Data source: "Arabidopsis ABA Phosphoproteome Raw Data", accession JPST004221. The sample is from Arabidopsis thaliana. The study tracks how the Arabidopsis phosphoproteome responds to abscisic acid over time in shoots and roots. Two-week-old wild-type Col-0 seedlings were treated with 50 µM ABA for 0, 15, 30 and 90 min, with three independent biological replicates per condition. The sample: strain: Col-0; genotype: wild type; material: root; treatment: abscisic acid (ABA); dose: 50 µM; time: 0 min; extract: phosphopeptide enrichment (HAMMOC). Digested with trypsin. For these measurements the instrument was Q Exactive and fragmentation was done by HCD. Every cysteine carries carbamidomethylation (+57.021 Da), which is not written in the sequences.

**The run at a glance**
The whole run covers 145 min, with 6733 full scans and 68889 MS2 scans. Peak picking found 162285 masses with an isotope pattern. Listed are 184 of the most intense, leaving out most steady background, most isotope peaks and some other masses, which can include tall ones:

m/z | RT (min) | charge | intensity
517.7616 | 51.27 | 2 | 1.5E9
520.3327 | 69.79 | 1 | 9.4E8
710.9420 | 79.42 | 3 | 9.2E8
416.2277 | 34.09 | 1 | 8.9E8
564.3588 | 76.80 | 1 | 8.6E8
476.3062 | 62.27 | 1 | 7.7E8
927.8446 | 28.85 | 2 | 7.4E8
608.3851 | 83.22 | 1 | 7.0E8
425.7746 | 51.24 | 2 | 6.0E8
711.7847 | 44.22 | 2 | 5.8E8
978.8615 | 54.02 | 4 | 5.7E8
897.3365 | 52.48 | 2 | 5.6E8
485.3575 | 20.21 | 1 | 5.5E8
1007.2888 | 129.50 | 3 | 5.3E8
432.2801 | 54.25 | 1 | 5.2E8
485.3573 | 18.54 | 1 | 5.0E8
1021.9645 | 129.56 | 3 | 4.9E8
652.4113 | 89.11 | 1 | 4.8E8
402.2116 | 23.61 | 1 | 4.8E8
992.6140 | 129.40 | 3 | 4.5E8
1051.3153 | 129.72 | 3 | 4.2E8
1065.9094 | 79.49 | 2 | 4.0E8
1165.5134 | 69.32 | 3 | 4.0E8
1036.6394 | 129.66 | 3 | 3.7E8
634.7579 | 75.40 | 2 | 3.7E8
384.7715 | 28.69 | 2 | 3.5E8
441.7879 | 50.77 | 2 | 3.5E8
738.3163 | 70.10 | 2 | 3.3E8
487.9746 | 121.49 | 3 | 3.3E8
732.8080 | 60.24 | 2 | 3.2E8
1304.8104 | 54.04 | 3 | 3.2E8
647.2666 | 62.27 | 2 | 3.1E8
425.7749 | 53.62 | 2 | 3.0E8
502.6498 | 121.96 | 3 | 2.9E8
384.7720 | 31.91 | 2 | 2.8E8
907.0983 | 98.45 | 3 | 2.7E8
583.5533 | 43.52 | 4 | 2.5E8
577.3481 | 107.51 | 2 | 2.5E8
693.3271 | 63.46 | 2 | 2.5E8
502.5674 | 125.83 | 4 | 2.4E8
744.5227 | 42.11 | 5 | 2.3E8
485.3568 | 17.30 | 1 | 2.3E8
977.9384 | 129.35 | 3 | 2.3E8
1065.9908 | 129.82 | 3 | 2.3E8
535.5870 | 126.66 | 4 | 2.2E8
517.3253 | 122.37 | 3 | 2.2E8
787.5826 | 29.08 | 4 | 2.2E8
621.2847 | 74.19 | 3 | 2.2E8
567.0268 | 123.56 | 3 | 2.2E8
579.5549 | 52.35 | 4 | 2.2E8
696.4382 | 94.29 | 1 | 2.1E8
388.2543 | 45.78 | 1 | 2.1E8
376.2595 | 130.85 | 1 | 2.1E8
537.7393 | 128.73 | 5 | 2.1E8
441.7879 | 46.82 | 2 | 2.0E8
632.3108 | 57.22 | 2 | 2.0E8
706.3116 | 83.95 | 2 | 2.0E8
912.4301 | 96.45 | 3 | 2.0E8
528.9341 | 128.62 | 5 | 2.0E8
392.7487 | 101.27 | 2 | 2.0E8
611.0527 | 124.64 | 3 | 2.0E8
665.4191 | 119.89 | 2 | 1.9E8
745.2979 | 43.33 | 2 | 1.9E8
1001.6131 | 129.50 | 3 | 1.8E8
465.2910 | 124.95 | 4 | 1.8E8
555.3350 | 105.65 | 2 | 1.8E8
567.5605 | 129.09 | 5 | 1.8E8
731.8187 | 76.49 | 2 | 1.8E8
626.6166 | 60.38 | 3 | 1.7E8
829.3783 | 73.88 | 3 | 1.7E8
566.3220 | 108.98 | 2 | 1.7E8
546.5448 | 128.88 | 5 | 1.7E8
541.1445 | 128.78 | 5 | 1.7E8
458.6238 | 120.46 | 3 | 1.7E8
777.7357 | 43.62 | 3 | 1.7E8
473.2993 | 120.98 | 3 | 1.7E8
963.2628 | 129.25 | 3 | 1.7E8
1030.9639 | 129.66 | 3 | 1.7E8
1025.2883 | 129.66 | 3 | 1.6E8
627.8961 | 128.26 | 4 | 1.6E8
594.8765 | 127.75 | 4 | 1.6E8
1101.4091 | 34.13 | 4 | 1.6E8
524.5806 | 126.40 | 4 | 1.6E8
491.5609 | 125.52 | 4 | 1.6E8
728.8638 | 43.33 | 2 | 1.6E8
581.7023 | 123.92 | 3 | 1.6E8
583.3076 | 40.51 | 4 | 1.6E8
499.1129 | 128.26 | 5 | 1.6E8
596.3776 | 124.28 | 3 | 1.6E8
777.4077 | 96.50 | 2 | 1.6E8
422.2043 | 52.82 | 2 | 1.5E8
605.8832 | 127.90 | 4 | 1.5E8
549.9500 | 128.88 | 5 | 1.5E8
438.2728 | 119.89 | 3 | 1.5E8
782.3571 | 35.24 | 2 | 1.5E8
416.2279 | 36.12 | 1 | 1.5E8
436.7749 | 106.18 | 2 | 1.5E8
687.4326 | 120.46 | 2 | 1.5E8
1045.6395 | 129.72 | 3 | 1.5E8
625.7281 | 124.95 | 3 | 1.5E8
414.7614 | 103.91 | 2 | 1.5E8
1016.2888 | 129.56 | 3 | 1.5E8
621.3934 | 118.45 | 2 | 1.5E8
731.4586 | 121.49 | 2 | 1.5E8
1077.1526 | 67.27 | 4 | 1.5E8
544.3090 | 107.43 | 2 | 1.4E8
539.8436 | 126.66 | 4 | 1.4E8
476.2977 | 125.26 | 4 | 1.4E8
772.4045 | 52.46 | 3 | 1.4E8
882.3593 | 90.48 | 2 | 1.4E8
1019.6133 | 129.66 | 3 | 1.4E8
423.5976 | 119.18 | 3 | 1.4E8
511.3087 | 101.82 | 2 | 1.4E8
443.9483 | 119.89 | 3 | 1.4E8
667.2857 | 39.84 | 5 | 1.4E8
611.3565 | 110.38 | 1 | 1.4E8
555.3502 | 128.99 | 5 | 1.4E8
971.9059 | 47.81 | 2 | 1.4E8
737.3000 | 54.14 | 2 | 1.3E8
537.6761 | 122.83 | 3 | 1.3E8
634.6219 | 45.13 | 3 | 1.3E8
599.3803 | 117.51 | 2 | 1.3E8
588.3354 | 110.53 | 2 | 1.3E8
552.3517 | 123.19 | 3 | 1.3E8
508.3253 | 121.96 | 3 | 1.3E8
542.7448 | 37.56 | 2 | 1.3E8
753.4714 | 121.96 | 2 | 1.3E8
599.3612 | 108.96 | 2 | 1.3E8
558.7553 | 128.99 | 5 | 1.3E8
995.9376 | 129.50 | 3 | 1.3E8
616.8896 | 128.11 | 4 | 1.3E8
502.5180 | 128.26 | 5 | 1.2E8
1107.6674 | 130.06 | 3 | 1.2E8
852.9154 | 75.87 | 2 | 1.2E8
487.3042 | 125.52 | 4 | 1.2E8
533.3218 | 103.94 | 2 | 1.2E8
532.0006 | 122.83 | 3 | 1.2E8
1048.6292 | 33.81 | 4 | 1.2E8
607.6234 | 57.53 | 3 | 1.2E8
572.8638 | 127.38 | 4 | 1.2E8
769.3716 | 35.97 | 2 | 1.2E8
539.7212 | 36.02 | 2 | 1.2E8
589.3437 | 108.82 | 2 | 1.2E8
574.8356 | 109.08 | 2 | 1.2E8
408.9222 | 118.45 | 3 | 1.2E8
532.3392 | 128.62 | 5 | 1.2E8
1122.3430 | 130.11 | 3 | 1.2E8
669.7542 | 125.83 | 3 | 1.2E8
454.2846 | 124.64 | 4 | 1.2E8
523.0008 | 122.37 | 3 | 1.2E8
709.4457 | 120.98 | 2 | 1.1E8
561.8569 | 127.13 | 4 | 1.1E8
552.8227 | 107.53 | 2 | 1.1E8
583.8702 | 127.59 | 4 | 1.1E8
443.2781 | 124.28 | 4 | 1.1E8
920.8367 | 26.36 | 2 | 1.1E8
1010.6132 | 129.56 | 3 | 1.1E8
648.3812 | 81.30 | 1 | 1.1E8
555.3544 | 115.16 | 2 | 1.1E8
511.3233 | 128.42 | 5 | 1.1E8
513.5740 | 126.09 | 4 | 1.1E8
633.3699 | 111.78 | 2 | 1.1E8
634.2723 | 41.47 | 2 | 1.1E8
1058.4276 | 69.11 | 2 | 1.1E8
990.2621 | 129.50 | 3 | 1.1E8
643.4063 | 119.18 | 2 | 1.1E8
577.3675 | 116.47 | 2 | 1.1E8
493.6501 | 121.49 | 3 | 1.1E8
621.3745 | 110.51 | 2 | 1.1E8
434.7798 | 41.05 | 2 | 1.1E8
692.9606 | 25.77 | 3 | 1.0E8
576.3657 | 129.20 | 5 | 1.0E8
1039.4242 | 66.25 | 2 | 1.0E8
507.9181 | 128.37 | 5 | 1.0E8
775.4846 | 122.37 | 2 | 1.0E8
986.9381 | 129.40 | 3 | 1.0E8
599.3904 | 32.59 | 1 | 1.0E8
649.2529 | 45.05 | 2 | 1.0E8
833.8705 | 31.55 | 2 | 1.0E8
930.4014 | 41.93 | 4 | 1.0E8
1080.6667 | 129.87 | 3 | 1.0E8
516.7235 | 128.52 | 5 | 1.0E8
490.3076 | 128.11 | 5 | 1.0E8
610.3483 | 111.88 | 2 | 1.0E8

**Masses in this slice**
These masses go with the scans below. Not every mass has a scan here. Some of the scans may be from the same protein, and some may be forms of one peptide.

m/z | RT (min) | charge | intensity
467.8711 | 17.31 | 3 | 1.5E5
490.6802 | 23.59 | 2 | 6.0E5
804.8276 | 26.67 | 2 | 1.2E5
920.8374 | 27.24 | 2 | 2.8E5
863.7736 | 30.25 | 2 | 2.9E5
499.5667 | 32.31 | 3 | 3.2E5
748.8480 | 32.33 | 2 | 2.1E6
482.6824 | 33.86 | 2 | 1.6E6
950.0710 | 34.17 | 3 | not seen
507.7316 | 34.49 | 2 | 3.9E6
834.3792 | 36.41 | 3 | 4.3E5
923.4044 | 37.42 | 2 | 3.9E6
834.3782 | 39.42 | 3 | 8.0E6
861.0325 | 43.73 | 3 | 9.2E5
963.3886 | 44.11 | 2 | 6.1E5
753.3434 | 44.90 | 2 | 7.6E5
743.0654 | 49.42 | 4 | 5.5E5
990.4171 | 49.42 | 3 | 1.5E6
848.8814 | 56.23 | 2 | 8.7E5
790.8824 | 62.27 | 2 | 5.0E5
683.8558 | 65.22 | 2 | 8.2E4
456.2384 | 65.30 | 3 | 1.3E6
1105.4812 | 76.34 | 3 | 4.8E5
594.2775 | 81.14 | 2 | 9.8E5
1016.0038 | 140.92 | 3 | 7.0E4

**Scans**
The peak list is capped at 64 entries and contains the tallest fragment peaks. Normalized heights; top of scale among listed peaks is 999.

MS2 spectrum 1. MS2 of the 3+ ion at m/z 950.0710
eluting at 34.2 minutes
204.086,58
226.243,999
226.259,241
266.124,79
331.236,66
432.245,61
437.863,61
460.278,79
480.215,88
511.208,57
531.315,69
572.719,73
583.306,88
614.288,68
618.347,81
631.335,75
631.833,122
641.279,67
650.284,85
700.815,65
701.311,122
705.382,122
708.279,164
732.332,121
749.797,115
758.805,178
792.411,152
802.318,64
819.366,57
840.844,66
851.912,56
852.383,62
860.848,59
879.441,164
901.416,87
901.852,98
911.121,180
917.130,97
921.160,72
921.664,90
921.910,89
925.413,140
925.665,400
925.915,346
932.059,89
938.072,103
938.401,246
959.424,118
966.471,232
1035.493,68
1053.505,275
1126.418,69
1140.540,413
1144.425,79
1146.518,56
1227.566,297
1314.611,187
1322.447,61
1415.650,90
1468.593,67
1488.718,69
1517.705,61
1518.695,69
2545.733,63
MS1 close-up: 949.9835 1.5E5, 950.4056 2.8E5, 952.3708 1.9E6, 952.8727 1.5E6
Fragment matches: y_3 at 331.236; y_4 at 460.278; y_5 at 531.315; y_6 at 618.347; y_7 at 705.382; y_8 at 792.411; y_9 at 879.441; y_10 at 966.471; y_11 at 1053.505; y_12 at 1140.540; y_13 at 1227.566; y_13++ at 614.288; y_14 at 1314.611; y_15 at 1415.650; b_2 at 266.124; b_6 at 732.332; b_7 at 819.366; b_10 at 1144.425; b_10++ at 572.719; y_11-H2O at 1035.493; b_9-H3PO4 at 959.424; b_9-H3PO4++ at 480.215; b_10-H2O at 1126.418; b_13-H2O++ at 708.279; b_14-H2O++ at 758.805; b_15-H2O++ at 802.318
Assignment: HQYTTTSS[+79.9663]ASSTTTSSSSSSSSSAEALK
Conf.: 90%
Other contenders: HQYTTTS[+79.9663]SASSTTTSSSSSSSSSAEALK, 5%
From: Ubiquitin hydrolase (At5g18310, A0A654G2S7)

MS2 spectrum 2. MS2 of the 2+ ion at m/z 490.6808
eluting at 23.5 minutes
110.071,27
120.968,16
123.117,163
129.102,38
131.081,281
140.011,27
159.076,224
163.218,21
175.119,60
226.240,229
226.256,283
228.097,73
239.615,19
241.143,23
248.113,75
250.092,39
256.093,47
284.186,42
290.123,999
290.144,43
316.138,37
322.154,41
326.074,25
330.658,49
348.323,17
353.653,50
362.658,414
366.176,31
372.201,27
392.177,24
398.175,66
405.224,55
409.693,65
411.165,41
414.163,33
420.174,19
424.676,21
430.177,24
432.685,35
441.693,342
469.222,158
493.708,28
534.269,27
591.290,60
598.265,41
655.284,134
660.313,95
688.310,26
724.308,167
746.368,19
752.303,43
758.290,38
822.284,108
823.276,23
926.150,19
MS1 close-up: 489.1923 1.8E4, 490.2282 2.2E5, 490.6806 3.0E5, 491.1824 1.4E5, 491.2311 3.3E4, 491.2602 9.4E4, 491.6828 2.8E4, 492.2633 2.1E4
Fragment matches: y_1 at 175.119; y_2 at 322.154; y_3 at 469.222; y_4 at 598.265; y_5 at 655.284; y_6 at 822.284; b_2 at 159.076; b_3 at 326.074; y_3-CH4SO at 405.224; y_4-CH4SO at 534.269; y_5-CH4SO at 591.290; y_6-H3PO4 at 724.308; y_6-CH4SO at 758.290; y_6-H3PO4++ at 362.658; y_7-H3PO4++ at 398.175; b_3-H3PO4 at 228.097; b_5-H3PO4 at 414.163; a_2 at 131.081; precursor-H3PO4++ at 441.693
Assignment: SAS[+79.9663]GEFM[+15.9949]R
Conf.: 99%
From: Uncharacterized protein At4g26450 (At4g26450, P0CB21)

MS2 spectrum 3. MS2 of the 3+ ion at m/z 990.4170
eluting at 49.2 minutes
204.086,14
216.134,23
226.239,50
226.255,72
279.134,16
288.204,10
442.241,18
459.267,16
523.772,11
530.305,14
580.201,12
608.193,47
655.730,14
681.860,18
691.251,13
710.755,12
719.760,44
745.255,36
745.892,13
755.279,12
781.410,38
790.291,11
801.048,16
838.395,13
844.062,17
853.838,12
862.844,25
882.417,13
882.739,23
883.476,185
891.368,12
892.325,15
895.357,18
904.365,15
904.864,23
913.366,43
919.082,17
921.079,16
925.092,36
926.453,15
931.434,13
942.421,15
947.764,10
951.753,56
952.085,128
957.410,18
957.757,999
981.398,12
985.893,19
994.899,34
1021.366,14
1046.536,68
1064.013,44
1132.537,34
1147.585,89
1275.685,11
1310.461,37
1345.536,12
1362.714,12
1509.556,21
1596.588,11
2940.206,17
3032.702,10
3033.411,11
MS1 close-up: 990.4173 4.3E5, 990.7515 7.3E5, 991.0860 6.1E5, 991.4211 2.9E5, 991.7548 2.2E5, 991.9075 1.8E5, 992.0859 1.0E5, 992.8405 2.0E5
Fragment matches: y_2 at 288.204; y_4 at 459.267; y_5 at 530.305; y_8 at 883.476; y_8++ at 442.241; y_9 at 1046.536; y_9++ at 523.772; y_10 at 1147.585; y_11 at 1275.685; y_12 at 1362.714; y_12++ at 681.860; y_14++ at 745.892; y_15++ at 781.410; y_20++ at 1064.013; y_21++ at 1132.537; y_23+++ at 844.062; b_5-H3PO4 at 608.193; b_6-H3PO4 at 745.255; b_7-H3PO4 at 892.325; b_8-H3PO4 at 1021.366; b_11-H3PO4 at 1310.461; b_11-H3PO4++ at 655.730; b_12-H3PO4++ at 691.251; b_13-H3PO4++ at 719.760; b_14-H3PO4 at 1509.556; b_14-H3PO4++ at 755.279; b_15-H3PO4 at 1596.588; b_16-H3PO4++ at 862.844; b_17-H3PO4++ at 913.366; b_18-H3PO4++ at 994.899; precursor-H3PO4+++ at 957.757; int SK at 216.134
Assignment: [+42.0106]-S[+79.9663]DDEHHFESSDAGASKTYPQQAGNIR
Conf.: 99%
From: Eukaryotic translation initiation factor 5A-3 (ELF5A-3, Q9C505)

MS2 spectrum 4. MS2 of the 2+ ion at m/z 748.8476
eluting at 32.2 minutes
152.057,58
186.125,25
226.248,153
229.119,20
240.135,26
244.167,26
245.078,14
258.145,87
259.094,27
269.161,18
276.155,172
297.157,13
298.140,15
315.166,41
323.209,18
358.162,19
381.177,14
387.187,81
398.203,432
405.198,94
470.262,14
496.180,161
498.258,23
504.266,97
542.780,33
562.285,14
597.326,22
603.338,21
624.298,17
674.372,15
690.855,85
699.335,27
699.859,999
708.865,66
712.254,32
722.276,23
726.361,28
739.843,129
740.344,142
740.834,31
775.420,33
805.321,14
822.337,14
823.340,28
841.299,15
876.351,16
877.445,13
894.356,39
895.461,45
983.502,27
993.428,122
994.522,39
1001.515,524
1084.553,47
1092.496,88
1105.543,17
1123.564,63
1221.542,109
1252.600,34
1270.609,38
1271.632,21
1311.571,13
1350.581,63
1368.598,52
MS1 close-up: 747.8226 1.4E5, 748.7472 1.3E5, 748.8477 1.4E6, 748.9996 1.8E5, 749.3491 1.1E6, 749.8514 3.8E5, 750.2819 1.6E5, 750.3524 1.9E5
Fragment matches: y_2 at 276.155; y_3 at 405.198; y_4 at 504.266; y_5 at 603.338; y_6 at 674.372; y_7 at 775.420; y_9 at 1001.515; y_11 at 1311.571; y_12 at 1368.598; b_2 at 186.125; b_3 at 315.166; b_4 at 496.180; b_6 at 722.276; b_8 at 894.356; b_9 at 993.428; b_10 at 1092.496; b_11 at 1221.542; b_12 at 1350.581; y_2-H2O at 258.145; y_3-H2O at 387.187; y_9-H2O at 983.502; y_10-H3PO4 at 1084.553; y_10-H3PO4++ at 542.780; y_12-H3PO4 at 1270.609; b_3-H2O at 297.157; b_3-NH3 at 298.140; b_4-H3PO4 at 398.203; b_6-H3PO4 at 624.298; b_7-H2O at 805.321; b_8-H2O at 876.351; b_10-H3PO4 at 994.522; b_11-H3PO4 at 1123.564; b_11-H3PO4++ at 562.285; b_12-H3PO4 at 1252.600; precursor-H3PO4++ at 699.859; precursor-H2O++ at 739.843; int VE at 229.119; int EE at 259.094; int VEE at 358.162; int PETAV at 498.258; int PETAVV at 597.326; precursor-H2O++ iso1 at 740.344
Assignment: KGET[+79.9663]PETAVVEEK
Conf.: 99%
From: Plasma membrane-associated cation-binding protein 1 (PCAP1, Q96262)

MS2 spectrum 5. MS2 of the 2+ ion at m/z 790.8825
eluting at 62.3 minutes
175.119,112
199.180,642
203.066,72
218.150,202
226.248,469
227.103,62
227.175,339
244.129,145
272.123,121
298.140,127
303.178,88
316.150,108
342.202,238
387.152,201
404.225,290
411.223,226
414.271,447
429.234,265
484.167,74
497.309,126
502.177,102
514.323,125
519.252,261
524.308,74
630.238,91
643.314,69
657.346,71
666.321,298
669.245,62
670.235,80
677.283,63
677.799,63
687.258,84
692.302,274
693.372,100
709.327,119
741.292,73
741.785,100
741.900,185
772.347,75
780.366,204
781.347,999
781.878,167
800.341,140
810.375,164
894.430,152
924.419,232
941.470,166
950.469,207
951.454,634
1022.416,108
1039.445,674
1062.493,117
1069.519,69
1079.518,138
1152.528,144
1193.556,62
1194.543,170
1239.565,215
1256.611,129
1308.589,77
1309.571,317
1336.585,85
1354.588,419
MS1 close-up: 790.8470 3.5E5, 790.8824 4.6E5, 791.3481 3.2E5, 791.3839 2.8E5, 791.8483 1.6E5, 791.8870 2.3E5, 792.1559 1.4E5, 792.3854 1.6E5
Fragment matches: y_2 at 218.150; y_4 at 414.271; y_6 at 709.327; y_7 at 810.375; y_8 at 924.419; y_9 at 1039.445; y_10 at 1152.528; y_11 at 1239.565; y_12 at 1354.588; y_12++ at 677.799; b_2 at 227.175; b_3 at 342.202; b_4 at 429.234; b_6 at 657.346; y_5-H3PO4 at 497.309; y_6-NH3 at 692.302; y_9-H3PO4 at 941.470; y_9-NH3 at 1022.416; y_12-H3PO4 at 1256.611; y_12-H2O at 1336.585; b_4-H2O at 411.223; b_5-H2O at 524.308; b_10-H3PO4 at 1069.519; a_2 at 199.180; precursor-H3PO4++ at 741.900; precursor-H2O++ at 781.878; int DS at 203.066; int LDS-H2O at 298.140; int LDS at 316.150
Assignment: LLDSIDNTNT[+79.9663]PVAK
Conf.: 99%
From: Methyl-CpG-binding domain-containing protein 2 (MBD2, Q8LA53)

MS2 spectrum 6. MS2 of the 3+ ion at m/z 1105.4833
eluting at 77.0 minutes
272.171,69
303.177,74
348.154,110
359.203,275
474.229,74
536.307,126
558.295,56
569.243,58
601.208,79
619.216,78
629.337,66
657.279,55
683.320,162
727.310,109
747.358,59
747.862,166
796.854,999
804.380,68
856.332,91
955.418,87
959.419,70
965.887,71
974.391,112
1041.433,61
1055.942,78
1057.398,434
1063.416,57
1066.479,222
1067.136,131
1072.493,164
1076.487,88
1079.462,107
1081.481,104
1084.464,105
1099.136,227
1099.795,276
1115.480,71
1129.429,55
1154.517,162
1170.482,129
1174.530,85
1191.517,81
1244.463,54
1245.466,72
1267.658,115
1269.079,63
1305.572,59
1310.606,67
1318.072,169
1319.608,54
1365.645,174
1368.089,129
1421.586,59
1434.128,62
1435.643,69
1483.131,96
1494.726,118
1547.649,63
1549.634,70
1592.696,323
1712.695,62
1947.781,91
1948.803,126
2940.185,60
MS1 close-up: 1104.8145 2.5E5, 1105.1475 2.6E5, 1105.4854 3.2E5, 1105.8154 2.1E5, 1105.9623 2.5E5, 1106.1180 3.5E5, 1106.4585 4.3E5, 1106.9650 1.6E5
Fragment matches: y_2 at 303.177; y_4 at 569.243; y_6 at 727.310; y_8 at 955.418; y_9 at 1084.464; y_12 at 1365.645; y_12++ at 683.320; y_13++ at 747.358; y_25++ at 1368.089; y_27++ at 1483.131; y_28++ at 1547.649; b_3 at 348.154; b_18 at 1947.781; b_18++ at 974.391; b_20++ at 1079.462; y_5-H3PO4 at 558.295; y_6-H3PO4 at 629.337; y_12-H3PO4 at 1267.658; b_18-NH3++ at 965.887; b_22-H2O++ at 1170.482; precursor-NH3+++ at 1099.136; y_13++ iso1 at 747.862
Assignment: AFETETGDDSVSGHQEEQPLAEDIASS[+79.9663]VQR isolated at M+2
Conf.: 80%
Other contenders: AFETETGDDSVSGHQEEQPLAEDIAS[+79.9663]SVQR isolated at M+2, 10%
From: Uncharacterized protein At4g26450 (At4g26450, P0CB21)

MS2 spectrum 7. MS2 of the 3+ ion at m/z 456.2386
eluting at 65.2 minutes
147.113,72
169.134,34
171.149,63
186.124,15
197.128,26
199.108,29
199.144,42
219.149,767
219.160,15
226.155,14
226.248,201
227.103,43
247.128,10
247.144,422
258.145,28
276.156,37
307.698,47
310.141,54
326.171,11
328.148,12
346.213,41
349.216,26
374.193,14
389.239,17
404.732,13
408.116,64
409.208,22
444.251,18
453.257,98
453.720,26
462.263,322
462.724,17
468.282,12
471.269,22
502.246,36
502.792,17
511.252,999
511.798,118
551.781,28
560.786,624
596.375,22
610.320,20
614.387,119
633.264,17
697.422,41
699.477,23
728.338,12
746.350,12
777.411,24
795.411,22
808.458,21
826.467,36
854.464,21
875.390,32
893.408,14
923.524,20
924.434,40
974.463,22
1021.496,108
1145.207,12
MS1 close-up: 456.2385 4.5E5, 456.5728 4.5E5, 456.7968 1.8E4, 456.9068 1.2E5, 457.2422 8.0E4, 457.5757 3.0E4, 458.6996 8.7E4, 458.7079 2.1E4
Fragment matches: y_1 at 147.113; y_2 at 276.156; y_3 at 389.239; y_5 at 614.387; y_5++ at 307.698; y_7++ at 462.724; y_8 at 1021.496; y_8++ at 511.252; y_9++ at 560.786; y_9+++ at 374.193; y_10++ at 610.320; b_2 at 247.144; b_3 at 346.213; y_2-H2O at 258.145; y_5-H2O at 596.375; y_6-H3PO4 at 697.422; y_6-H3PO4++ at 349.216; y_7-H3PO4 at 826.467; y_7-H2O++ at 453.720; y_8-H3PO4 at 923.524; y_8-H3PO4++ at 462.263; y_8-H2O++ at 502.246; y_9-H3PO4++ at 511.798; y_9-H2O++ at 551.781; a_2 at 219.149; int VP-CO at 169.134; int VV-CO at 171.149; int VP at 197.128; int PE-CO at 199.108; int VV at 199.144; int PK at 226.155; int PE at 227.103; int VPE at 326.171; int PET[+79.9663] at 408.116; int PKIE at 468.282; int PET[+79.9663]PK at 633.264; int PET[+79.9663]PKI at 746.350
Assignment: FVVPET[+79.9663]PKIEK
Conf.: 99%
From: Potassium transporter 6 (POT6, Q8W4I4)

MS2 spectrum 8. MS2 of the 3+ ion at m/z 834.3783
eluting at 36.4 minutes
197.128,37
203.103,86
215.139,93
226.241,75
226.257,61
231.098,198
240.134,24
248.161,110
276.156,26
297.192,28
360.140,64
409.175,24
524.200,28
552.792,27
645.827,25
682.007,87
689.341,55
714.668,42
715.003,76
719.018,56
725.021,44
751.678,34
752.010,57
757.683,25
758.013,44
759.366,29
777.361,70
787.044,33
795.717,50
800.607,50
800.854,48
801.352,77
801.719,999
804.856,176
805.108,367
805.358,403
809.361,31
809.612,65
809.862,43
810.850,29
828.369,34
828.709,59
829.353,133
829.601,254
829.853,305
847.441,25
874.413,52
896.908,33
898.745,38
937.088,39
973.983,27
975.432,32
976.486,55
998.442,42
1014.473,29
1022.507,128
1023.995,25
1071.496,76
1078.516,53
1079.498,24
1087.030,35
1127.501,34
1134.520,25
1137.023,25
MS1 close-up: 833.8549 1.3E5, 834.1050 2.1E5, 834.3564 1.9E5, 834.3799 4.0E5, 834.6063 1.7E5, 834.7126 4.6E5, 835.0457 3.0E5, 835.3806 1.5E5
Fragment matches: y_2 at 248.161; y_7 at 847.441; y_8 at 976.486; y_9++ at 552.792; y_11++ at 645.827; y_12++ at 689.341; y_19++ at 1071.496; y_19+++ at 714.668; y_20+++ at 757.683; b_2 at 231.098; b_3 at 360.140; b_18++ at 998.442; y_14-H3PO4++ at 759.366; y_16-H3PO4++ at 874.413; y_18-H3PO4++ at 973.983; y_19-H3PO4++ at 1022.507; y_20-H3PO4++ at 1087.030; a_2 at 203.103; precursor-H3PO4+++ at 801.719; precursor-H2O+++ at 828.369; precursor-NH3+++ at 828.709; int PAK at 297.192; y_19+++ iso1 at 715.003; y_20+++ iso1 at 758.013
Assignment: TEEPAKTEGT[+79.9663]SGEKEEIVEETK
Conf.: 65%
Other contenders: TEEPAKT[+79.9663]EGTSGEKEEIVEETK, 15%; TEEPAKTEGTS[+79.9663]GEKEEIVEETK, 15%
From: Plasma membrane-associated cation-binding protein 1 (PCAP1, Q96262)

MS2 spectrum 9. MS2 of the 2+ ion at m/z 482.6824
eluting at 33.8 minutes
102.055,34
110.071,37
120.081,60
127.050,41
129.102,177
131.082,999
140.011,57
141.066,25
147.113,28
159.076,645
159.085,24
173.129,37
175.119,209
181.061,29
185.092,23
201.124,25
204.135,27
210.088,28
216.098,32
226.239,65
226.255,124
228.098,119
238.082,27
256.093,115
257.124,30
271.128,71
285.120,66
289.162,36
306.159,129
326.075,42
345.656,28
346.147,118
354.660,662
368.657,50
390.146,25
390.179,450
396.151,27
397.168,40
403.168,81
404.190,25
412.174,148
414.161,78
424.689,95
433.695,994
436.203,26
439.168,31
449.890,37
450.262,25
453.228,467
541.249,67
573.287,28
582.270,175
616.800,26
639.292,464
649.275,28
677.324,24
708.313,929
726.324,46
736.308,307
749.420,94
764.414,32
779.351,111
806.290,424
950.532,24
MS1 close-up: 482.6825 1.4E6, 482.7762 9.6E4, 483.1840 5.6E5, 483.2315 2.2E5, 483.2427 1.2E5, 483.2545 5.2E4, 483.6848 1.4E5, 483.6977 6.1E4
Compared with scan 2, the neutral mass is about 16.00 Da lighter. Shared peaks include scan 2's b_2, b_3 and y_1. Moved by the same mass: scan 2's y_2 to 306.159, y_3 to 453.228, y_4 to 582.270, y_5 to 639.292, y_6 to 806.290.
Fragment matches: y_1 at 175.119; y_2 at 306.159; y_3 at 453.228; y_4 at 582.270; y_5 at 639.292; y_6 at 806.290; y_7++ at 439.168; b_2 at 159.076; b_3 at 326.075; y_3-NH3 at 436.203; y_6-H3PO4 at 708.313; y_6-H3PO4++ at 354.660; y_7-H3PO4 at 779.351; y_7-H3PO4++ at 390.179; b_2-H2O at 141.066; b_3-H3PO4 at 228.098; b_4-H3PO4 at 285.120; b_5-H3PO4 at 414.161; a_2 at 131.082; precursor-H3PO4++ at 433.695; immonium E at 102.055; immonium F at 120.081
Assignment: SAS[+79.9663]GEFMR
Conf.: 99%
From: Uncharacterized protein At4g26450 (At4g26450, P0CB21)

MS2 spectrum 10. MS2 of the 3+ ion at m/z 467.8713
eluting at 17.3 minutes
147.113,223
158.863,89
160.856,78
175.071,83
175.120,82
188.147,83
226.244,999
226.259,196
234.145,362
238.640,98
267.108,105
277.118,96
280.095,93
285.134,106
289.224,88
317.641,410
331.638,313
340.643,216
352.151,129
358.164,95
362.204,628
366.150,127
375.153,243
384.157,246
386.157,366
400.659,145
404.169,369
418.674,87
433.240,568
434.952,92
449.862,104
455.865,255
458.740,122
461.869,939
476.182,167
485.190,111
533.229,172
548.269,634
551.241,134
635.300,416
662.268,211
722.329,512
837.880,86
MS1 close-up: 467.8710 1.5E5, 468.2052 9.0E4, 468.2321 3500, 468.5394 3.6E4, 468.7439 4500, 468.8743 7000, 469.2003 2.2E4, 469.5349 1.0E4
Fragment matches: y_1 at 147.113; y_2 at 234.145; y_4 at 362.204; y_5 at 433.240; y_6 at 548.269; y_7 at 635.300; y_8 at 722.329; b_2 at 267.108; b_3 at 404.169; b_4 at 551.241; b_5++ at 340.643; b_6++ at 384.157; b_8++ at 485.190; b_3-H2O at 386.157; b_4-H2O at 533.229; b_5-H2O at 662.268; b_5-H2O++ at 331.638; b_6-H2O++ at 375.153; b_7-H2O++ at 418.674; b_8-H2O++ at 476.182; precursor-H2O+++ at 461.869; int SS at 175.071; int FE at 277.118; int HF at 285.134
Assignment: EHHFESSDAGASK
Conf.: 99%
From: Eukaryotic translation initiation factor 5A-3 (ELF5A-3, Q9C505) (or a close relative)

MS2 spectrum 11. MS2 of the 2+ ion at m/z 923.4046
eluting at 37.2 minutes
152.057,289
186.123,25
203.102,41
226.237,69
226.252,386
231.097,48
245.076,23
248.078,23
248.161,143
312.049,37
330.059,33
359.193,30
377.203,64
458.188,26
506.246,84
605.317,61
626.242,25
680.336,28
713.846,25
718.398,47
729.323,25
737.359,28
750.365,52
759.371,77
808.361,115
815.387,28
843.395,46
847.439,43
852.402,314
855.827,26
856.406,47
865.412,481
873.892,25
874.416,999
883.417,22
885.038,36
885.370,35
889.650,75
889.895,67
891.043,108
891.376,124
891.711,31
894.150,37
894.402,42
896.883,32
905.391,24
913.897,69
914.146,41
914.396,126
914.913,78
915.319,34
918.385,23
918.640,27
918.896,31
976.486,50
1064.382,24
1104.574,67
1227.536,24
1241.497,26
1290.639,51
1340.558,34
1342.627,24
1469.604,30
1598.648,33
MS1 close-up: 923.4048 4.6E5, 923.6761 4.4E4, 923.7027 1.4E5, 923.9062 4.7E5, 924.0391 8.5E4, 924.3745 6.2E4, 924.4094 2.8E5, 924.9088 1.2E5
Fragment matches: y_2 at 248.161; y_3 at 377.203; y_4 at 506.246; y_5 at 605.317; y_6 at 718.398; y_7 at 847.439; y_8 at 976.486; y_9 at 1104.574; y_11 at 1290.639; y_12++ at 729.323; y_14++ at 808.361; b_2 at 231.097; b_11 at 1241.497; b_12 at 1340.558; b_13 at 1469.604; b_14 at 1598.648; y_3-H2O at 359.193; y_12-H3PO4++ at 680.336; y_14-H3PO4++ at 759.371; b_5-H3PO4 at 458.188; a_2 at 203.102; precursor-H3PO4++ at 874.416; precursor-H2O++ at 914.396
Assignment: TEGTS[+79.9663]GEKEEIVEETK
Conf.: 99%
From: Plasma membrane-associated cation-binding protein 1 (PCAP1, Q96262)

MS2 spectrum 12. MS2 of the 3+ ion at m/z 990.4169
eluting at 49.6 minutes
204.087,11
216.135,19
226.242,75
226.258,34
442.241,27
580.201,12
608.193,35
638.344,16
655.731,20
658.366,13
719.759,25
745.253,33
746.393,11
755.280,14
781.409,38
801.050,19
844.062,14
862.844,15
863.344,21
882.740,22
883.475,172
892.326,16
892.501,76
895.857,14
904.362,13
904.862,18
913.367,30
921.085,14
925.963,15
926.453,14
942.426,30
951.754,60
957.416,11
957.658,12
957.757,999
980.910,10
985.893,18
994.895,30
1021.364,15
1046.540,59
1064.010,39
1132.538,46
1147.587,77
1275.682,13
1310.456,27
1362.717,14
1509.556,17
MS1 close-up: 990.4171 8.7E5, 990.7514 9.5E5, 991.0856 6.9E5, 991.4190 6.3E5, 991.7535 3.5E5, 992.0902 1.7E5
The same precursor as scan 3 and at about the same time. Recurring here: scan 3's y_9, y_10, y_11, y_12, y_15++, y_20++, y_21++ and y_23+++.
Fragment matches: y_6 at 658.366; y_8 at 883.475; y_8++ at 442.241; y_9 at 1046.540; y_10 at 1147.587; y_11 at 1275.682; y_11++ at 638.344; y_12 at 1362.717; y_15++ at 781.409; y_18++ at 925.963; y_20++ at 1064.010; y_21++ at 1132.538; y_23+++ at 844.062; b_5-H3PO4 at 608.193; b_6-H3PO4 at 745.253; b_7-H3PO4 at 892.326; b_8-H3PO4 at 1021.364; b_11-H3PO4 at 1310.456; b_11-H3PO4++ at 655.731; b_13-H3PO4++ at 719.759; b_14-H3PO4 at 1509.556; b_14-H3PO4++ at 755.280; b_16-H3PO4++ at 862.844; b_17-H3PO4++ at 913.367; b_18-H3PO4++ at 994.895; precursor-H3PO4+++ at 957.757; int SK at 216.135; b_16-H3PO4++ iso1 at 863.344
Assignment: [+42.0106]-S[+79.9663]DDEHHFESSDAGASKTYPQQAGNIR
Conf.: 90%
From: Eukaryotic translation initiation factor 5A-3 (ELF5A-3, Q9C505)

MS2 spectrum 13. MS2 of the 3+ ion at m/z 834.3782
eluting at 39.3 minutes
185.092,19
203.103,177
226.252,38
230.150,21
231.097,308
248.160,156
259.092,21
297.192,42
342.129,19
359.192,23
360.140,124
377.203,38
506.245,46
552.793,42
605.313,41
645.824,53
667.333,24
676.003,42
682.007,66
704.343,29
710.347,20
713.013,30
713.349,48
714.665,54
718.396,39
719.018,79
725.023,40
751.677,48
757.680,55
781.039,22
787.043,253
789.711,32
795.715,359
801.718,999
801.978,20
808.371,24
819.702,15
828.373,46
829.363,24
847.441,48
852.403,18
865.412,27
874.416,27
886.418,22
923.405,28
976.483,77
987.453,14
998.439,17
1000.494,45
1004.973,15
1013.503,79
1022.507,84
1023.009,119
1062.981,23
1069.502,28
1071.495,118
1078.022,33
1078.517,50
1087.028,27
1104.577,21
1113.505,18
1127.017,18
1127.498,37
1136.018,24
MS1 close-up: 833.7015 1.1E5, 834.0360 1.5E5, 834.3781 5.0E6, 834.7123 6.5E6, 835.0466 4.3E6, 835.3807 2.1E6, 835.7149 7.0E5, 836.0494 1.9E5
Compared with scan 11, the neutral mass is about 655.32 Da heavier. The peaks in common include scan 11's y_2, y_3, y_4, y_5, y_6, y_7, y_8 and y_9. Moved by the same mass, divided by the ion's charge: scan 11's y_14++ to 1136.018 (y_20++ here).
Fragment matches: y_2 at 248.160; y_3 at 377.203; y_4 at 506.245; y_5 at 605.313; y_6 at 718.396; y_7 at 847.441; y_8 at 976.483; y_9 at 1104.577; y_9++ at 552.793; y_11++ at 645.824; y_16++ at 923.405; y_17++ at 987.453; y_19++ at 1071.495; y_19+++ at 714.665; y_20++ at 1136.018; y_20+++ at 757.680; b_2 at 231.097; b_3 at 360.140; b_8 at 886.418; b_18++ at 998.439; y_2-H2O at 230.150; y_3-H2O at 359.192; y_16-H3PO4++ at 874.416; y_19-H3PO4++ at 1022.507; y_20-H3PO4++ at 1087.028; y_20-H2O++ at 1127.017; b_3-H2O at 342.129; b_11-H3PO4 at 1113.505; a_2 at 203.103; precursor-H3PO4+++ at 801.718; precursor-H2O+++ at 828.373; int EE at 259.092; int PAK at 297.192; y_19-H3PO4++ iso1 at 1023.009
Assignment: TEEPAKTEGTS[+79.9663]GEKEEIVEETK
Conf.: 65%
Other contenders: TEEPAKTEGT[+79.9663]SGEKEEIVEETK, 30%
From: Plasma membrane-associated cation-binding protein 1 (PCAP1, Q96262)

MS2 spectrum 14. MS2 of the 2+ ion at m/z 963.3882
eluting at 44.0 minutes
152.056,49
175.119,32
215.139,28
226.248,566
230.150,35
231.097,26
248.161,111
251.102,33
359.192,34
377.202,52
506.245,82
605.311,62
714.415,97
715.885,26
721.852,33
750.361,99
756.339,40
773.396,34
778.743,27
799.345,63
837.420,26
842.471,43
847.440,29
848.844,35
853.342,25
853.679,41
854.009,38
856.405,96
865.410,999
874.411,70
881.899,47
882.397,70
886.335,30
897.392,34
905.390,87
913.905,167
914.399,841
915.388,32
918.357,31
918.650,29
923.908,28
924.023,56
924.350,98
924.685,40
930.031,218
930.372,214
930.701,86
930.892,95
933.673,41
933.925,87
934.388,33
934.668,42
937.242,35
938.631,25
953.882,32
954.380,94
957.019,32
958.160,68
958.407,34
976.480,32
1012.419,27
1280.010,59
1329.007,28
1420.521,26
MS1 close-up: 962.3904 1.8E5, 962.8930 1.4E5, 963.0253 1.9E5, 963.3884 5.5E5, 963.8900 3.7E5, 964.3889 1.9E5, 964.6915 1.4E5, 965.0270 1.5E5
Relative to scan 11, the neutral mass is about 79.97 Da heavier. Shared peaks include that scan's b_2, y_2, y_3, y_4, y_5, y_7 and y_8. Moved by the same mass: that scan's b_12 to 1420.521.
Fragment matches: y_2 at 248.161; y_3 at 377.202; y_4 at 506.245; y_5 at 605.311; y_7 at 847.440; y_8 at 976.480; b_2 at 231.097; b_12 at 1420.521; y_2-H2O at 230.150; y_3-H2O at 359.192; y_14-H3PO4++ at 799.345; precursor-H3PO4++ at 914.399; precursor-H2O++ at 954.380
Assignment: TEGT[+79.9663]S[+79.9663]GEKEEIVEETK
Conf.: 80%
Other contenders: T[+79.9663]EGTS[+79.9663]GEKEEIVEETK, 5%
From: Plasma membrane-associated cation-binding protein 1 (PCAP1, Q96262)

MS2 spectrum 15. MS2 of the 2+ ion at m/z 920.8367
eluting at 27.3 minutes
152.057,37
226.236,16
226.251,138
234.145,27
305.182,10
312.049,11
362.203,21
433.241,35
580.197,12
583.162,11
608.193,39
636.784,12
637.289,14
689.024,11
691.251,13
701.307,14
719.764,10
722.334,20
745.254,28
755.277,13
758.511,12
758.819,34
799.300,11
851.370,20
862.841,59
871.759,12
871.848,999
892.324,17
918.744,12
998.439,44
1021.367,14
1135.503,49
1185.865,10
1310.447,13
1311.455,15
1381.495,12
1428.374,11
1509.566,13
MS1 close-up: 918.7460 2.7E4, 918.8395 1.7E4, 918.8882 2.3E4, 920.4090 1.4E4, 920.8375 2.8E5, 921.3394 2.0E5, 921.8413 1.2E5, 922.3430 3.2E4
Against scan 10, this peptide measures about 439.07 Da heavier. Shared peaks include that scan's y_2, y_4, y_5 and y_8.
Fragment matches: y_2 at 234.145; y_3 at 305.182; y_4 at 362.203; y_5 at 433.241; y_8 at 722.334; y_9 at 851.370; y_10 at 998.439; y_11 at 1135.503; y_12++ at 636.784; y_13++ at 701.307; y_14++ at 758.819; b_5-H3PO4 at 608.193; b_6-H3PO4 at 745.254; b_7-H3PO4 at 892.324; b_8-H3PO4 at 1021.367; b_11-H3PO4 at 1310.447; b_12-H3PO4 at 1381.495; b_12-H3PO4++ at 691.251; b_13-H3PO4++ at 719.764; b_14-H3PO4++ at 755.277; precursor-H3PO4++ at 871.848; y_12++ iso1 at 637.289; b_11-H3PO4 iso1 at 1311.455
Assignment: [+42.0106]-S[+79.9663]DDEHHFESSDAGASK
Conf.: 99%
From: Eukaryotic translation initiation factor 5A-3 (ELF5A-3, Q9C505)

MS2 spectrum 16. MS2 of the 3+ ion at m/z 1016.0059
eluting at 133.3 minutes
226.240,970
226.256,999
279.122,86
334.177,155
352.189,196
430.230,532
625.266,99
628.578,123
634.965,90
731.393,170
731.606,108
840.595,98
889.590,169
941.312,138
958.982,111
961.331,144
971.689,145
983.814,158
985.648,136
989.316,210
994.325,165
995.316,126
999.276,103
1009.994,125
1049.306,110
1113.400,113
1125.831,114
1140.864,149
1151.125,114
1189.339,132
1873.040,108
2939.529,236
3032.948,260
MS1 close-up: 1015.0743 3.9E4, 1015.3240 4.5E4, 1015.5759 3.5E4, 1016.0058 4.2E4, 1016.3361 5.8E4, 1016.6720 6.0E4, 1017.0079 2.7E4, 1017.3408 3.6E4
Fragment matches: none made
Assignment: no confident match

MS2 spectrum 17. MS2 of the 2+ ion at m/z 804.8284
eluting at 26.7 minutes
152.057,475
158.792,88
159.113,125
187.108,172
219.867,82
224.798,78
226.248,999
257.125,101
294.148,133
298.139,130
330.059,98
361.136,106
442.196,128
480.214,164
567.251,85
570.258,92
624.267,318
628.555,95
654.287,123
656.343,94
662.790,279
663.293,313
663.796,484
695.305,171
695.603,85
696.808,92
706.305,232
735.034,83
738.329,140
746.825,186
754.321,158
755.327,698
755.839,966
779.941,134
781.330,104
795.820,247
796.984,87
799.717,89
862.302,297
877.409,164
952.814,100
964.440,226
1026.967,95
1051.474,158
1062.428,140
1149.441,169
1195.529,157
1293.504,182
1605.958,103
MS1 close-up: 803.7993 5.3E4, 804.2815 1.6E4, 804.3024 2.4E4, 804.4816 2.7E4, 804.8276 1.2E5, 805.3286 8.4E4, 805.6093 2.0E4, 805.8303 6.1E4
Fragment matches: y_2 at 294.148; y_4 at 480.214; y_5 at 567.251; y_6 at 624.267; y_7 at 695.305; y_8 at 862.302; y_10 at 1062.428; y_11 at 1149.441; y_13 at 1293.504; b_2 at 187.108; y_9-H3PO4 at 877.409; y_10-H3PO4 at 964.440; y_11-H3PO4 at 1051.474; y_13-H3PO4 at 1195.529; y_14-H3PO4++ at 662.790; y_15-H3PO4++ at 706.305; b_3-H2O at 298.139; b_5-H2O at 442.196; a_2 at 159.113; precursor-H3PO4++ at 755.839; precursor-H2O++ at 795.820; int SEGS at 361.136; y_14-H3PO4++ iso1 at 663.293; y_14-H3PO4++ iso2 at 663.796
Assignment: VSEGSSSLS[+79.9663]AGSGEM[+15.9949]K
Conf.: 99%
From: Uncharacterized protein At4g26450 (At4g26450, P0CB21)

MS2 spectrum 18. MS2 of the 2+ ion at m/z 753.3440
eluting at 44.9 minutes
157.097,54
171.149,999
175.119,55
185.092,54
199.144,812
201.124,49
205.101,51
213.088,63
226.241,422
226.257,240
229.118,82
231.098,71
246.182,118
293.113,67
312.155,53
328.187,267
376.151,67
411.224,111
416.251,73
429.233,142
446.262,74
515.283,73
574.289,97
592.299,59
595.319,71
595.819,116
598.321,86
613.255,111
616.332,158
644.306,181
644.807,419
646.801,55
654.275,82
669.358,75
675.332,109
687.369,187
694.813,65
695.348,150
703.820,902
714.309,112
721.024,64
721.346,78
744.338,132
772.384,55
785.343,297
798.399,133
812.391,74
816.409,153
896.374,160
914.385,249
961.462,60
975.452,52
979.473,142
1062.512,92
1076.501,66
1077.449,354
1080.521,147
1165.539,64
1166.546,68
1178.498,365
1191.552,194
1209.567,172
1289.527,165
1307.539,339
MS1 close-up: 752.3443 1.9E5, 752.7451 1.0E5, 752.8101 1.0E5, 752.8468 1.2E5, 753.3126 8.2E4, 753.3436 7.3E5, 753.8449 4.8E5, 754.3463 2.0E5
Fragment matches: y_2 at 246.182; y_4 at 446.262; y_5 at 613.255; y_6 at 714.309; y_7 at 785.343; y_8 at 914.385; y_9 at 1077.449; y_10 at 1178.498; y_11 at 1307.539; y_11++ at 654.275; b_2 at 199.144; b_3 at 328.187; b_4 at 429.233; b_5 at 592.299; b_6 at 721.346; y_5-H3PO4 at 515.283; y_6-H3PO4 at 616.332; y_7-H3PO4 at 687.369; y_8-H3PO4 at 816.409; y_8-H2O at 896.374; y_9-H3PO4 at 979.473; y_10-H3PO4 at 1080.521; y_11-H3PO4 at 1209.567; y_11-H2O at 1289.527; b_4-H2O at 411.224; b_5-H2O at 574.289; a_2 at 171.149; precursor-H2O++ at 744.338; int VE-CO at 201.124; int ET-H2O at 213.088; int VE at 229.118; int ET at 231.098; int YE at 293.113
Assignment: VVETYEATS[+79.9663]AEVK
Conf.: 98%
From: Plasma membrane-associated cation-binding protein 1 (PCAP1, Q96262)

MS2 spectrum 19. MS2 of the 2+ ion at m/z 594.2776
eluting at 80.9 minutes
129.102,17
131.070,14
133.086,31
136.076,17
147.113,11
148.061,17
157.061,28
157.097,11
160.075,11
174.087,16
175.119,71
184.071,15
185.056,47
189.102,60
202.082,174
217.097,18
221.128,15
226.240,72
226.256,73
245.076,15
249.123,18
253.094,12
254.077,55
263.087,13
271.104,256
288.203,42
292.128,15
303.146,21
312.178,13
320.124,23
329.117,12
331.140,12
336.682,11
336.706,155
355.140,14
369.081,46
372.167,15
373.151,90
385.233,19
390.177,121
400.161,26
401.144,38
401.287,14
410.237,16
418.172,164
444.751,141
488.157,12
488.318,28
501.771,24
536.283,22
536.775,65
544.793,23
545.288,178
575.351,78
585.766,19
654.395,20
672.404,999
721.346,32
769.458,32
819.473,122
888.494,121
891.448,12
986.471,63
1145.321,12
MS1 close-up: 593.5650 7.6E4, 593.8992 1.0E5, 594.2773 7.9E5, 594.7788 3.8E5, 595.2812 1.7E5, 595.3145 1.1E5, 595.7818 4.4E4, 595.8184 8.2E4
Fragment matches: y_1 at 175.119; y_2 at 288.203; y_3 at 401.287; y_4 at 488.318; y_5 at 575.351; y_6 at 672.404; y_6++ at 336.706; y_7 at 819.473; y_7++ at 410.237; y_8 at 986.471; b_2 at 202.082; b_3 at 369.081; y_6-H2O at 654.395; y_8-H3PO4 at 888.494; y_8-H3PO4++ at 444.751; y_9-H3PO4++ at 501.771; b_2-H2O at 184.071; b_2-NH3 at 185.056; b_3-H3PO4 at 271.104; b_4-H3PO4 at 418.172; a_2 at 174.087; precursor-H3PO4++ at 545.288; precursor-NH3++ at 585.766
Assignment: SNS[+79.9663]FPSSILR
Conf.: 99%
From: Uncharacterized protein At4g26450 (At4g26450, P0CB21)

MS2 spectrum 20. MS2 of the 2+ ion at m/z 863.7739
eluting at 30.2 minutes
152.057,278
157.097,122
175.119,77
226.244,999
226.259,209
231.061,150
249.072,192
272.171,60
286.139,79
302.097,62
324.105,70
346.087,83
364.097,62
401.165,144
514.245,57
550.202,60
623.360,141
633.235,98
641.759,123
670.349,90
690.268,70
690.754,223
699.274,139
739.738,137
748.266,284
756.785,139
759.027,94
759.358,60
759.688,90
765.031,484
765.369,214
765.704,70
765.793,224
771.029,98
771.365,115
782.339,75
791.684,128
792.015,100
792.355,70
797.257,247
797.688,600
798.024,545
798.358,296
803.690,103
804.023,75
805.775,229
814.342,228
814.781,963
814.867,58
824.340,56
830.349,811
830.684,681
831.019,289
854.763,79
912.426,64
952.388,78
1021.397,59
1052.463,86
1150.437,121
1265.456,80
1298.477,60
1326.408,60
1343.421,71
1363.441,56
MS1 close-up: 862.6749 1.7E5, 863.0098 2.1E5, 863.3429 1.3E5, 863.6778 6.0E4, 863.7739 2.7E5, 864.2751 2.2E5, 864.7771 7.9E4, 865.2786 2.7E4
Fragment matches: y_2 at 249.072; y_3 at 364.097; b_2 at 157.097; b_3 at 286.139; b_4 at 401.165; b_5 at 514.245; b_6 at 670.349; b_11 at 1363.441; b_12++ at 739.738; b_13++ at 797.257; y_2-H2O at 231.061; y_3-H2O at 346.087; y_11-H3PO4 at 1343.421; b_9-H3PO4 at 1021.397; b_10-H3PO4 at 1150.437; b_11-H3PO4 at 1265.456; b_11-H3PO4++ at 633.235; b_12-H3PO4++ at 690.754; b_13-H3PO4++ at 748.266; precursor-H3PO4++ at 814.781; precursor-H2O++ at 854.763; int GED at 302.097
Assignment: VGEDIRS[+79.9663]DS[+79.9663]EDDDD
Conf.: 99%
From: Ceramide synthase LOH2 (LOH2, Q9LJK3)

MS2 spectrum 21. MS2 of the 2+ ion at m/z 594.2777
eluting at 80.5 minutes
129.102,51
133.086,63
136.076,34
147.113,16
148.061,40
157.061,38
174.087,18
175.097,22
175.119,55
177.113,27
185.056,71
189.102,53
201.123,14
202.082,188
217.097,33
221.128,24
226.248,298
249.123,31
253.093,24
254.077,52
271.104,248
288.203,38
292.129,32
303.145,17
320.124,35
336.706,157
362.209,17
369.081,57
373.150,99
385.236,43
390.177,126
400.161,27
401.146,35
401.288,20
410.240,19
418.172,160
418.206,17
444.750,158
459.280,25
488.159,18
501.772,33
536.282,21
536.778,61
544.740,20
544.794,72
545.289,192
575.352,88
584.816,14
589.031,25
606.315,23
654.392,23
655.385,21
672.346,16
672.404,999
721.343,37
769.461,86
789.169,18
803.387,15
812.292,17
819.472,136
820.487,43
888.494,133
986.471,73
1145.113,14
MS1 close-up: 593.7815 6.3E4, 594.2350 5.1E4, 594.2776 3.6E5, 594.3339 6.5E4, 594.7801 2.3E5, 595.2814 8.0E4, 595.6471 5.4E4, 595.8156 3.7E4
Same precursor as scan 19 and at about the same time. Recurring here: scan 19's y_2, y_3, y_5, y_6, y_6++, y_7, y_7++ and y_8.
Fragment matches: y_1 at 175.119; y_2 at 288.203; y_3 at 401.288; y_5 at 575.352; y_6 at 672.404; y_6++ at 336.706; y_7 at 819.472; y_7++ at 410.240; y_8 at 986.471; b_2 at 202.082; b_3 at 369.081; y_6-H2O at 654.392; y_8-H3PO4 at 888.494; y_8-H3PO4++ at 444.750; y_9-H3PO4++ at 501.772; b_2-NH3 at 185.056; b_3-H3PO4 at 271.104; b_4-H3PO4 at 418.172; a_2 at 174.087; precursor-H3PO4++ at 545.289; int SI at 201.123
Assignment: SNS[+79.9663]FPSSILR
Conf.: 99%
From: Uncharacterized protein At4g26450 (At4g26450, P0CB21)

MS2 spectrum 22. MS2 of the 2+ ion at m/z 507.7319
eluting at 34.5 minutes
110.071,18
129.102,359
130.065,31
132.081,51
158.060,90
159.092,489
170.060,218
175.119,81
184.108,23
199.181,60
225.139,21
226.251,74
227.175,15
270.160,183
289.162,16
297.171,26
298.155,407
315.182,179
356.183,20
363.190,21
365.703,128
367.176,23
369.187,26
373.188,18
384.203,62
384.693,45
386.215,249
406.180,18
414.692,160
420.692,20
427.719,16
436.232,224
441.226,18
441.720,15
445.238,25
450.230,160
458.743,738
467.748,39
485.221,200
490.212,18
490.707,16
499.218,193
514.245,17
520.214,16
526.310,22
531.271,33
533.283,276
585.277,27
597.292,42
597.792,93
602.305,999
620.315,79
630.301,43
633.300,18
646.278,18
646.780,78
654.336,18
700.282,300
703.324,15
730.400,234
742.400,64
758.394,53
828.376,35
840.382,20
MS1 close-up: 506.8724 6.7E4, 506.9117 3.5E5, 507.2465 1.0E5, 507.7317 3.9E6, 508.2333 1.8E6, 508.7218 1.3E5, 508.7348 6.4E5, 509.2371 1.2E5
Fragment matches: y_1 at 175.119; y_2 at 289.162; y_3 at 386.215; y_4 at 533.283; y_5 at 700.282; y_6 at 828.376; y_6++ at 414.692; b_2 at 315.182; y_3-NH3 at 369.187; y_5-H3PO4 at 602.305; y_6-H3PO4 at 730.400; y_6-H3PO4++ at 365.703; y_6-NH3++ at 406.180; b_2-H2O at 297.171; b_2-NH3 at 298.155; b_3-H3PO4 at 384.203; b_4-H3PO4 at 531.271; precursor-H3PO4++ at 458.743; precursor-NH3++ at 499.218; immonium W at 159.092
Assignment: WKS[+79.9663]FPNR
Conf.: 99%
From: DUF21 domain-containing protein At4g33700 (CBSDUF6, Q8VZI2) (or a close relative)

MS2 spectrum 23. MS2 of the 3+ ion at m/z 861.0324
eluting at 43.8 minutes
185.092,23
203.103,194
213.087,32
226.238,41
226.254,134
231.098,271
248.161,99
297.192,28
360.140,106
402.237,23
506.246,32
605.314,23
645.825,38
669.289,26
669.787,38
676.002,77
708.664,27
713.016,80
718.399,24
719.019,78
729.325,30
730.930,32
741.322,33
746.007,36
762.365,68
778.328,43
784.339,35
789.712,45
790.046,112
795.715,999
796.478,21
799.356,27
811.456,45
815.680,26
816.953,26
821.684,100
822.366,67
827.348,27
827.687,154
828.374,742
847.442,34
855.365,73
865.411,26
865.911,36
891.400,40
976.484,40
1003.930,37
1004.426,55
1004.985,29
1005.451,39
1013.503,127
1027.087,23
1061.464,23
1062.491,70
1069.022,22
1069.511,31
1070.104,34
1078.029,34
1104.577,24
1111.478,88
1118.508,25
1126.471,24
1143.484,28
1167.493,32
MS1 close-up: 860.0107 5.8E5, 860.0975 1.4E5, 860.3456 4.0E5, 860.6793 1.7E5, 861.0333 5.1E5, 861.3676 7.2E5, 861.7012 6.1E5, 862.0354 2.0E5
Compared with scan 11, this peptide measures about 735.28 Da heavier. The peaks in common include that scan's y_2, y_4, y_5, y_6, y_7, y_8, y_9 and y_12++.
Fragment matches: y_2 at 248.161; y_4 at 506.246; y_5 at 605.314; y_6 at 718.399; y_7 at 847.442; y_8 at 976.484; y_9 at 1104.577; y_11++ at 645.825; y_12++ at 729.325; y_19++ at 1111.478; y_19+++ at 741.322; y_20+++ at 784.339; y_21+++ at 827.348; b_2 at 231.098; b_3 at 360.140; y_14-H3PO4++ at 799.356; y_19-H3PO4++ at 1062.491; y_20-NH3++ at 1167.493; b_2-H2O at 213.087; a_2 at 203.103; precursor-H3PO4+++ at 828.374; precursor-NH3+++ at 855.365; int PAK at 297.192
Assignment: TEEPAKTEGT[+79.9663]S[+79.9663]GEKEEIVEETK
Conf.: 85%
Other contenders: TEEPAKT[+79.9663]EGTS[+79.9663]GEKEEIVEETK, 15%
From: Plasma membrane-associated cation-binding protein 1 (PCAP1, Q96262)

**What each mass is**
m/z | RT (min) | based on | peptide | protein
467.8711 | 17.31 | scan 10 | EHHFESSDAGASK | ELF5A-3 (or a close relative)
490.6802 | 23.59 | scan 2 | SAS[+79.9663]GEFM[+15.9949]R | At4g26450
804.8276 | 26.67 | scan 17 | VSEGSSSLS[+79.9663]AGSGEM[+15.9949]K | At4g26450
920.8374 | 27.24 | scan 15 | [+42.0106]-S[+79.9663]DDEHHFESSDAGASK | ELF5A-3
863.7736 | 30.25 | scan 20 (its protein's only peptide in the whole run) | VGEDIRS[+79.9663]DS[+79.9663]EDDDD | LOH2 (rests on one peptide)
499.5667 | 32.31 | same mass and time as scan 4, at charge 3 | KGET[+79.9663]PETAVVEEK | PCAP1
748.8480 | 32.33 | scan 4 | KGET[+79.9663]PETAVVEEK | PCAP1
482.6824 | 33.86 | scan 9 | SAS[+79.9663]GEFMR | At4g26450
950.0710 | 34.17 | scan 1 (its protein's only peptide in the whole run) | HQYTTTSS[+79.9663]ASSTTTSSSSSSSSSAEALK (site uncertain) | Ubiquitin hydrolase (A0A654G2S7) (rests on one peptide)
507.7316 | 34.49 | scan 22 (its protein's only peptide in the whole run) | WKS[+79.9663]FPNR | CBSDUF6 (or a close relative) (rests on one peptide)
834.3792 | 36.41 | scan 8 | TEEPAKTEGT[+79.9663]SGEKEEIVEETK (site uncertain) | PCAP1
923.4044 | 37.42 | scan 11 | TEGTS[+79.9663]GEKEEIVEETK | PCAP1
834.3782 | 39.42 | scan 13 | TEEPAKTEGTS[+79.9663]GEKEEIVEETK (site uncertain) | PCAP1
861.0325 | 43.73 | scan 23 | TEEPAKTEGT[+79.9663]S[+79.9663]GEKEEIVEETK (site uncertain) | PCAP1
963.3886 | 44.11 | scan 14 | TEGT[+79.9663]S[+79.9663]GEKEEIVEETK (site uncertain) | PCAP1
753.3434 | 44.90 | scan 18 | VVETYEATS[+79.9663]AEVK | PCAP1
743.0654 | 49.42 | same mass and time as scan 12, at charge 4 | [+42.0106]-S[+79.9663]DDEHHFESSDAGASKTYPQQAGNIR | ELF5A-3
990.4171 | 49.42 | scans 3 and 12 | [+42.0106]-S[+79.9663]DDEHHFESSDAGASKTYPQQAGNIR | ELF5A-3
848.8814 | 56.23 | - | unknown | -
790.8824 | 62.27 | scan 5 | LLDSIDNTNT[+79.9663]PVAK | MBD2
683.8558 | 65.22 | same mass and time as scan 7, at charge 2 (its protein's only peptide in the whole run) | FVVPET[+79.9663]PKIEK | POT6 (rests on one peptide)
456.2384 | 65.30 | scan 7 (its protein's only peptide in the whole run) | FVVPET[+79.9663]PKIEK | POT6 (rests on one peptide)
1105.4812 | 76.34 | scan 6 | AFETETGDDSVSGHQEEQPLAEDIASS[+79.9663]VQR isolated at M+2 (site uncertain) | At4g26450
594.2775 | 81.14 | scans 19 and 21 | SNS[+79.9663]FPSSILR | At4g26450
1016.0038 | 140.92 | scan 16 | unknown | -

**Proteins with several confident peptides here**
- Scans 2, 6, 9, 17, 19 and 21: 4 peptides of Uncharacterized protein At4g26450 (At4g26450, P0CB21). These scans cover residues 182-219, 262-277 and 410-419 of its 708 residues.
- Scans 3, 10, 12 and 15: 3 peptides of Eukaryotic translation initiation factor 5A-3 (ELF5A-3, Q9C505). These scans cover residues 2-27 of its 158 residues. 1 of the peptides could also come from a close relative.
- Scans 4, 8, 11, 13, 14, 18 and 23: 4 peptides of Plasma membrane-associated cation-binding protein 1 (PCAP1, Q96262). These scans cover residues 55-67 and 152-186 of its 225 residues.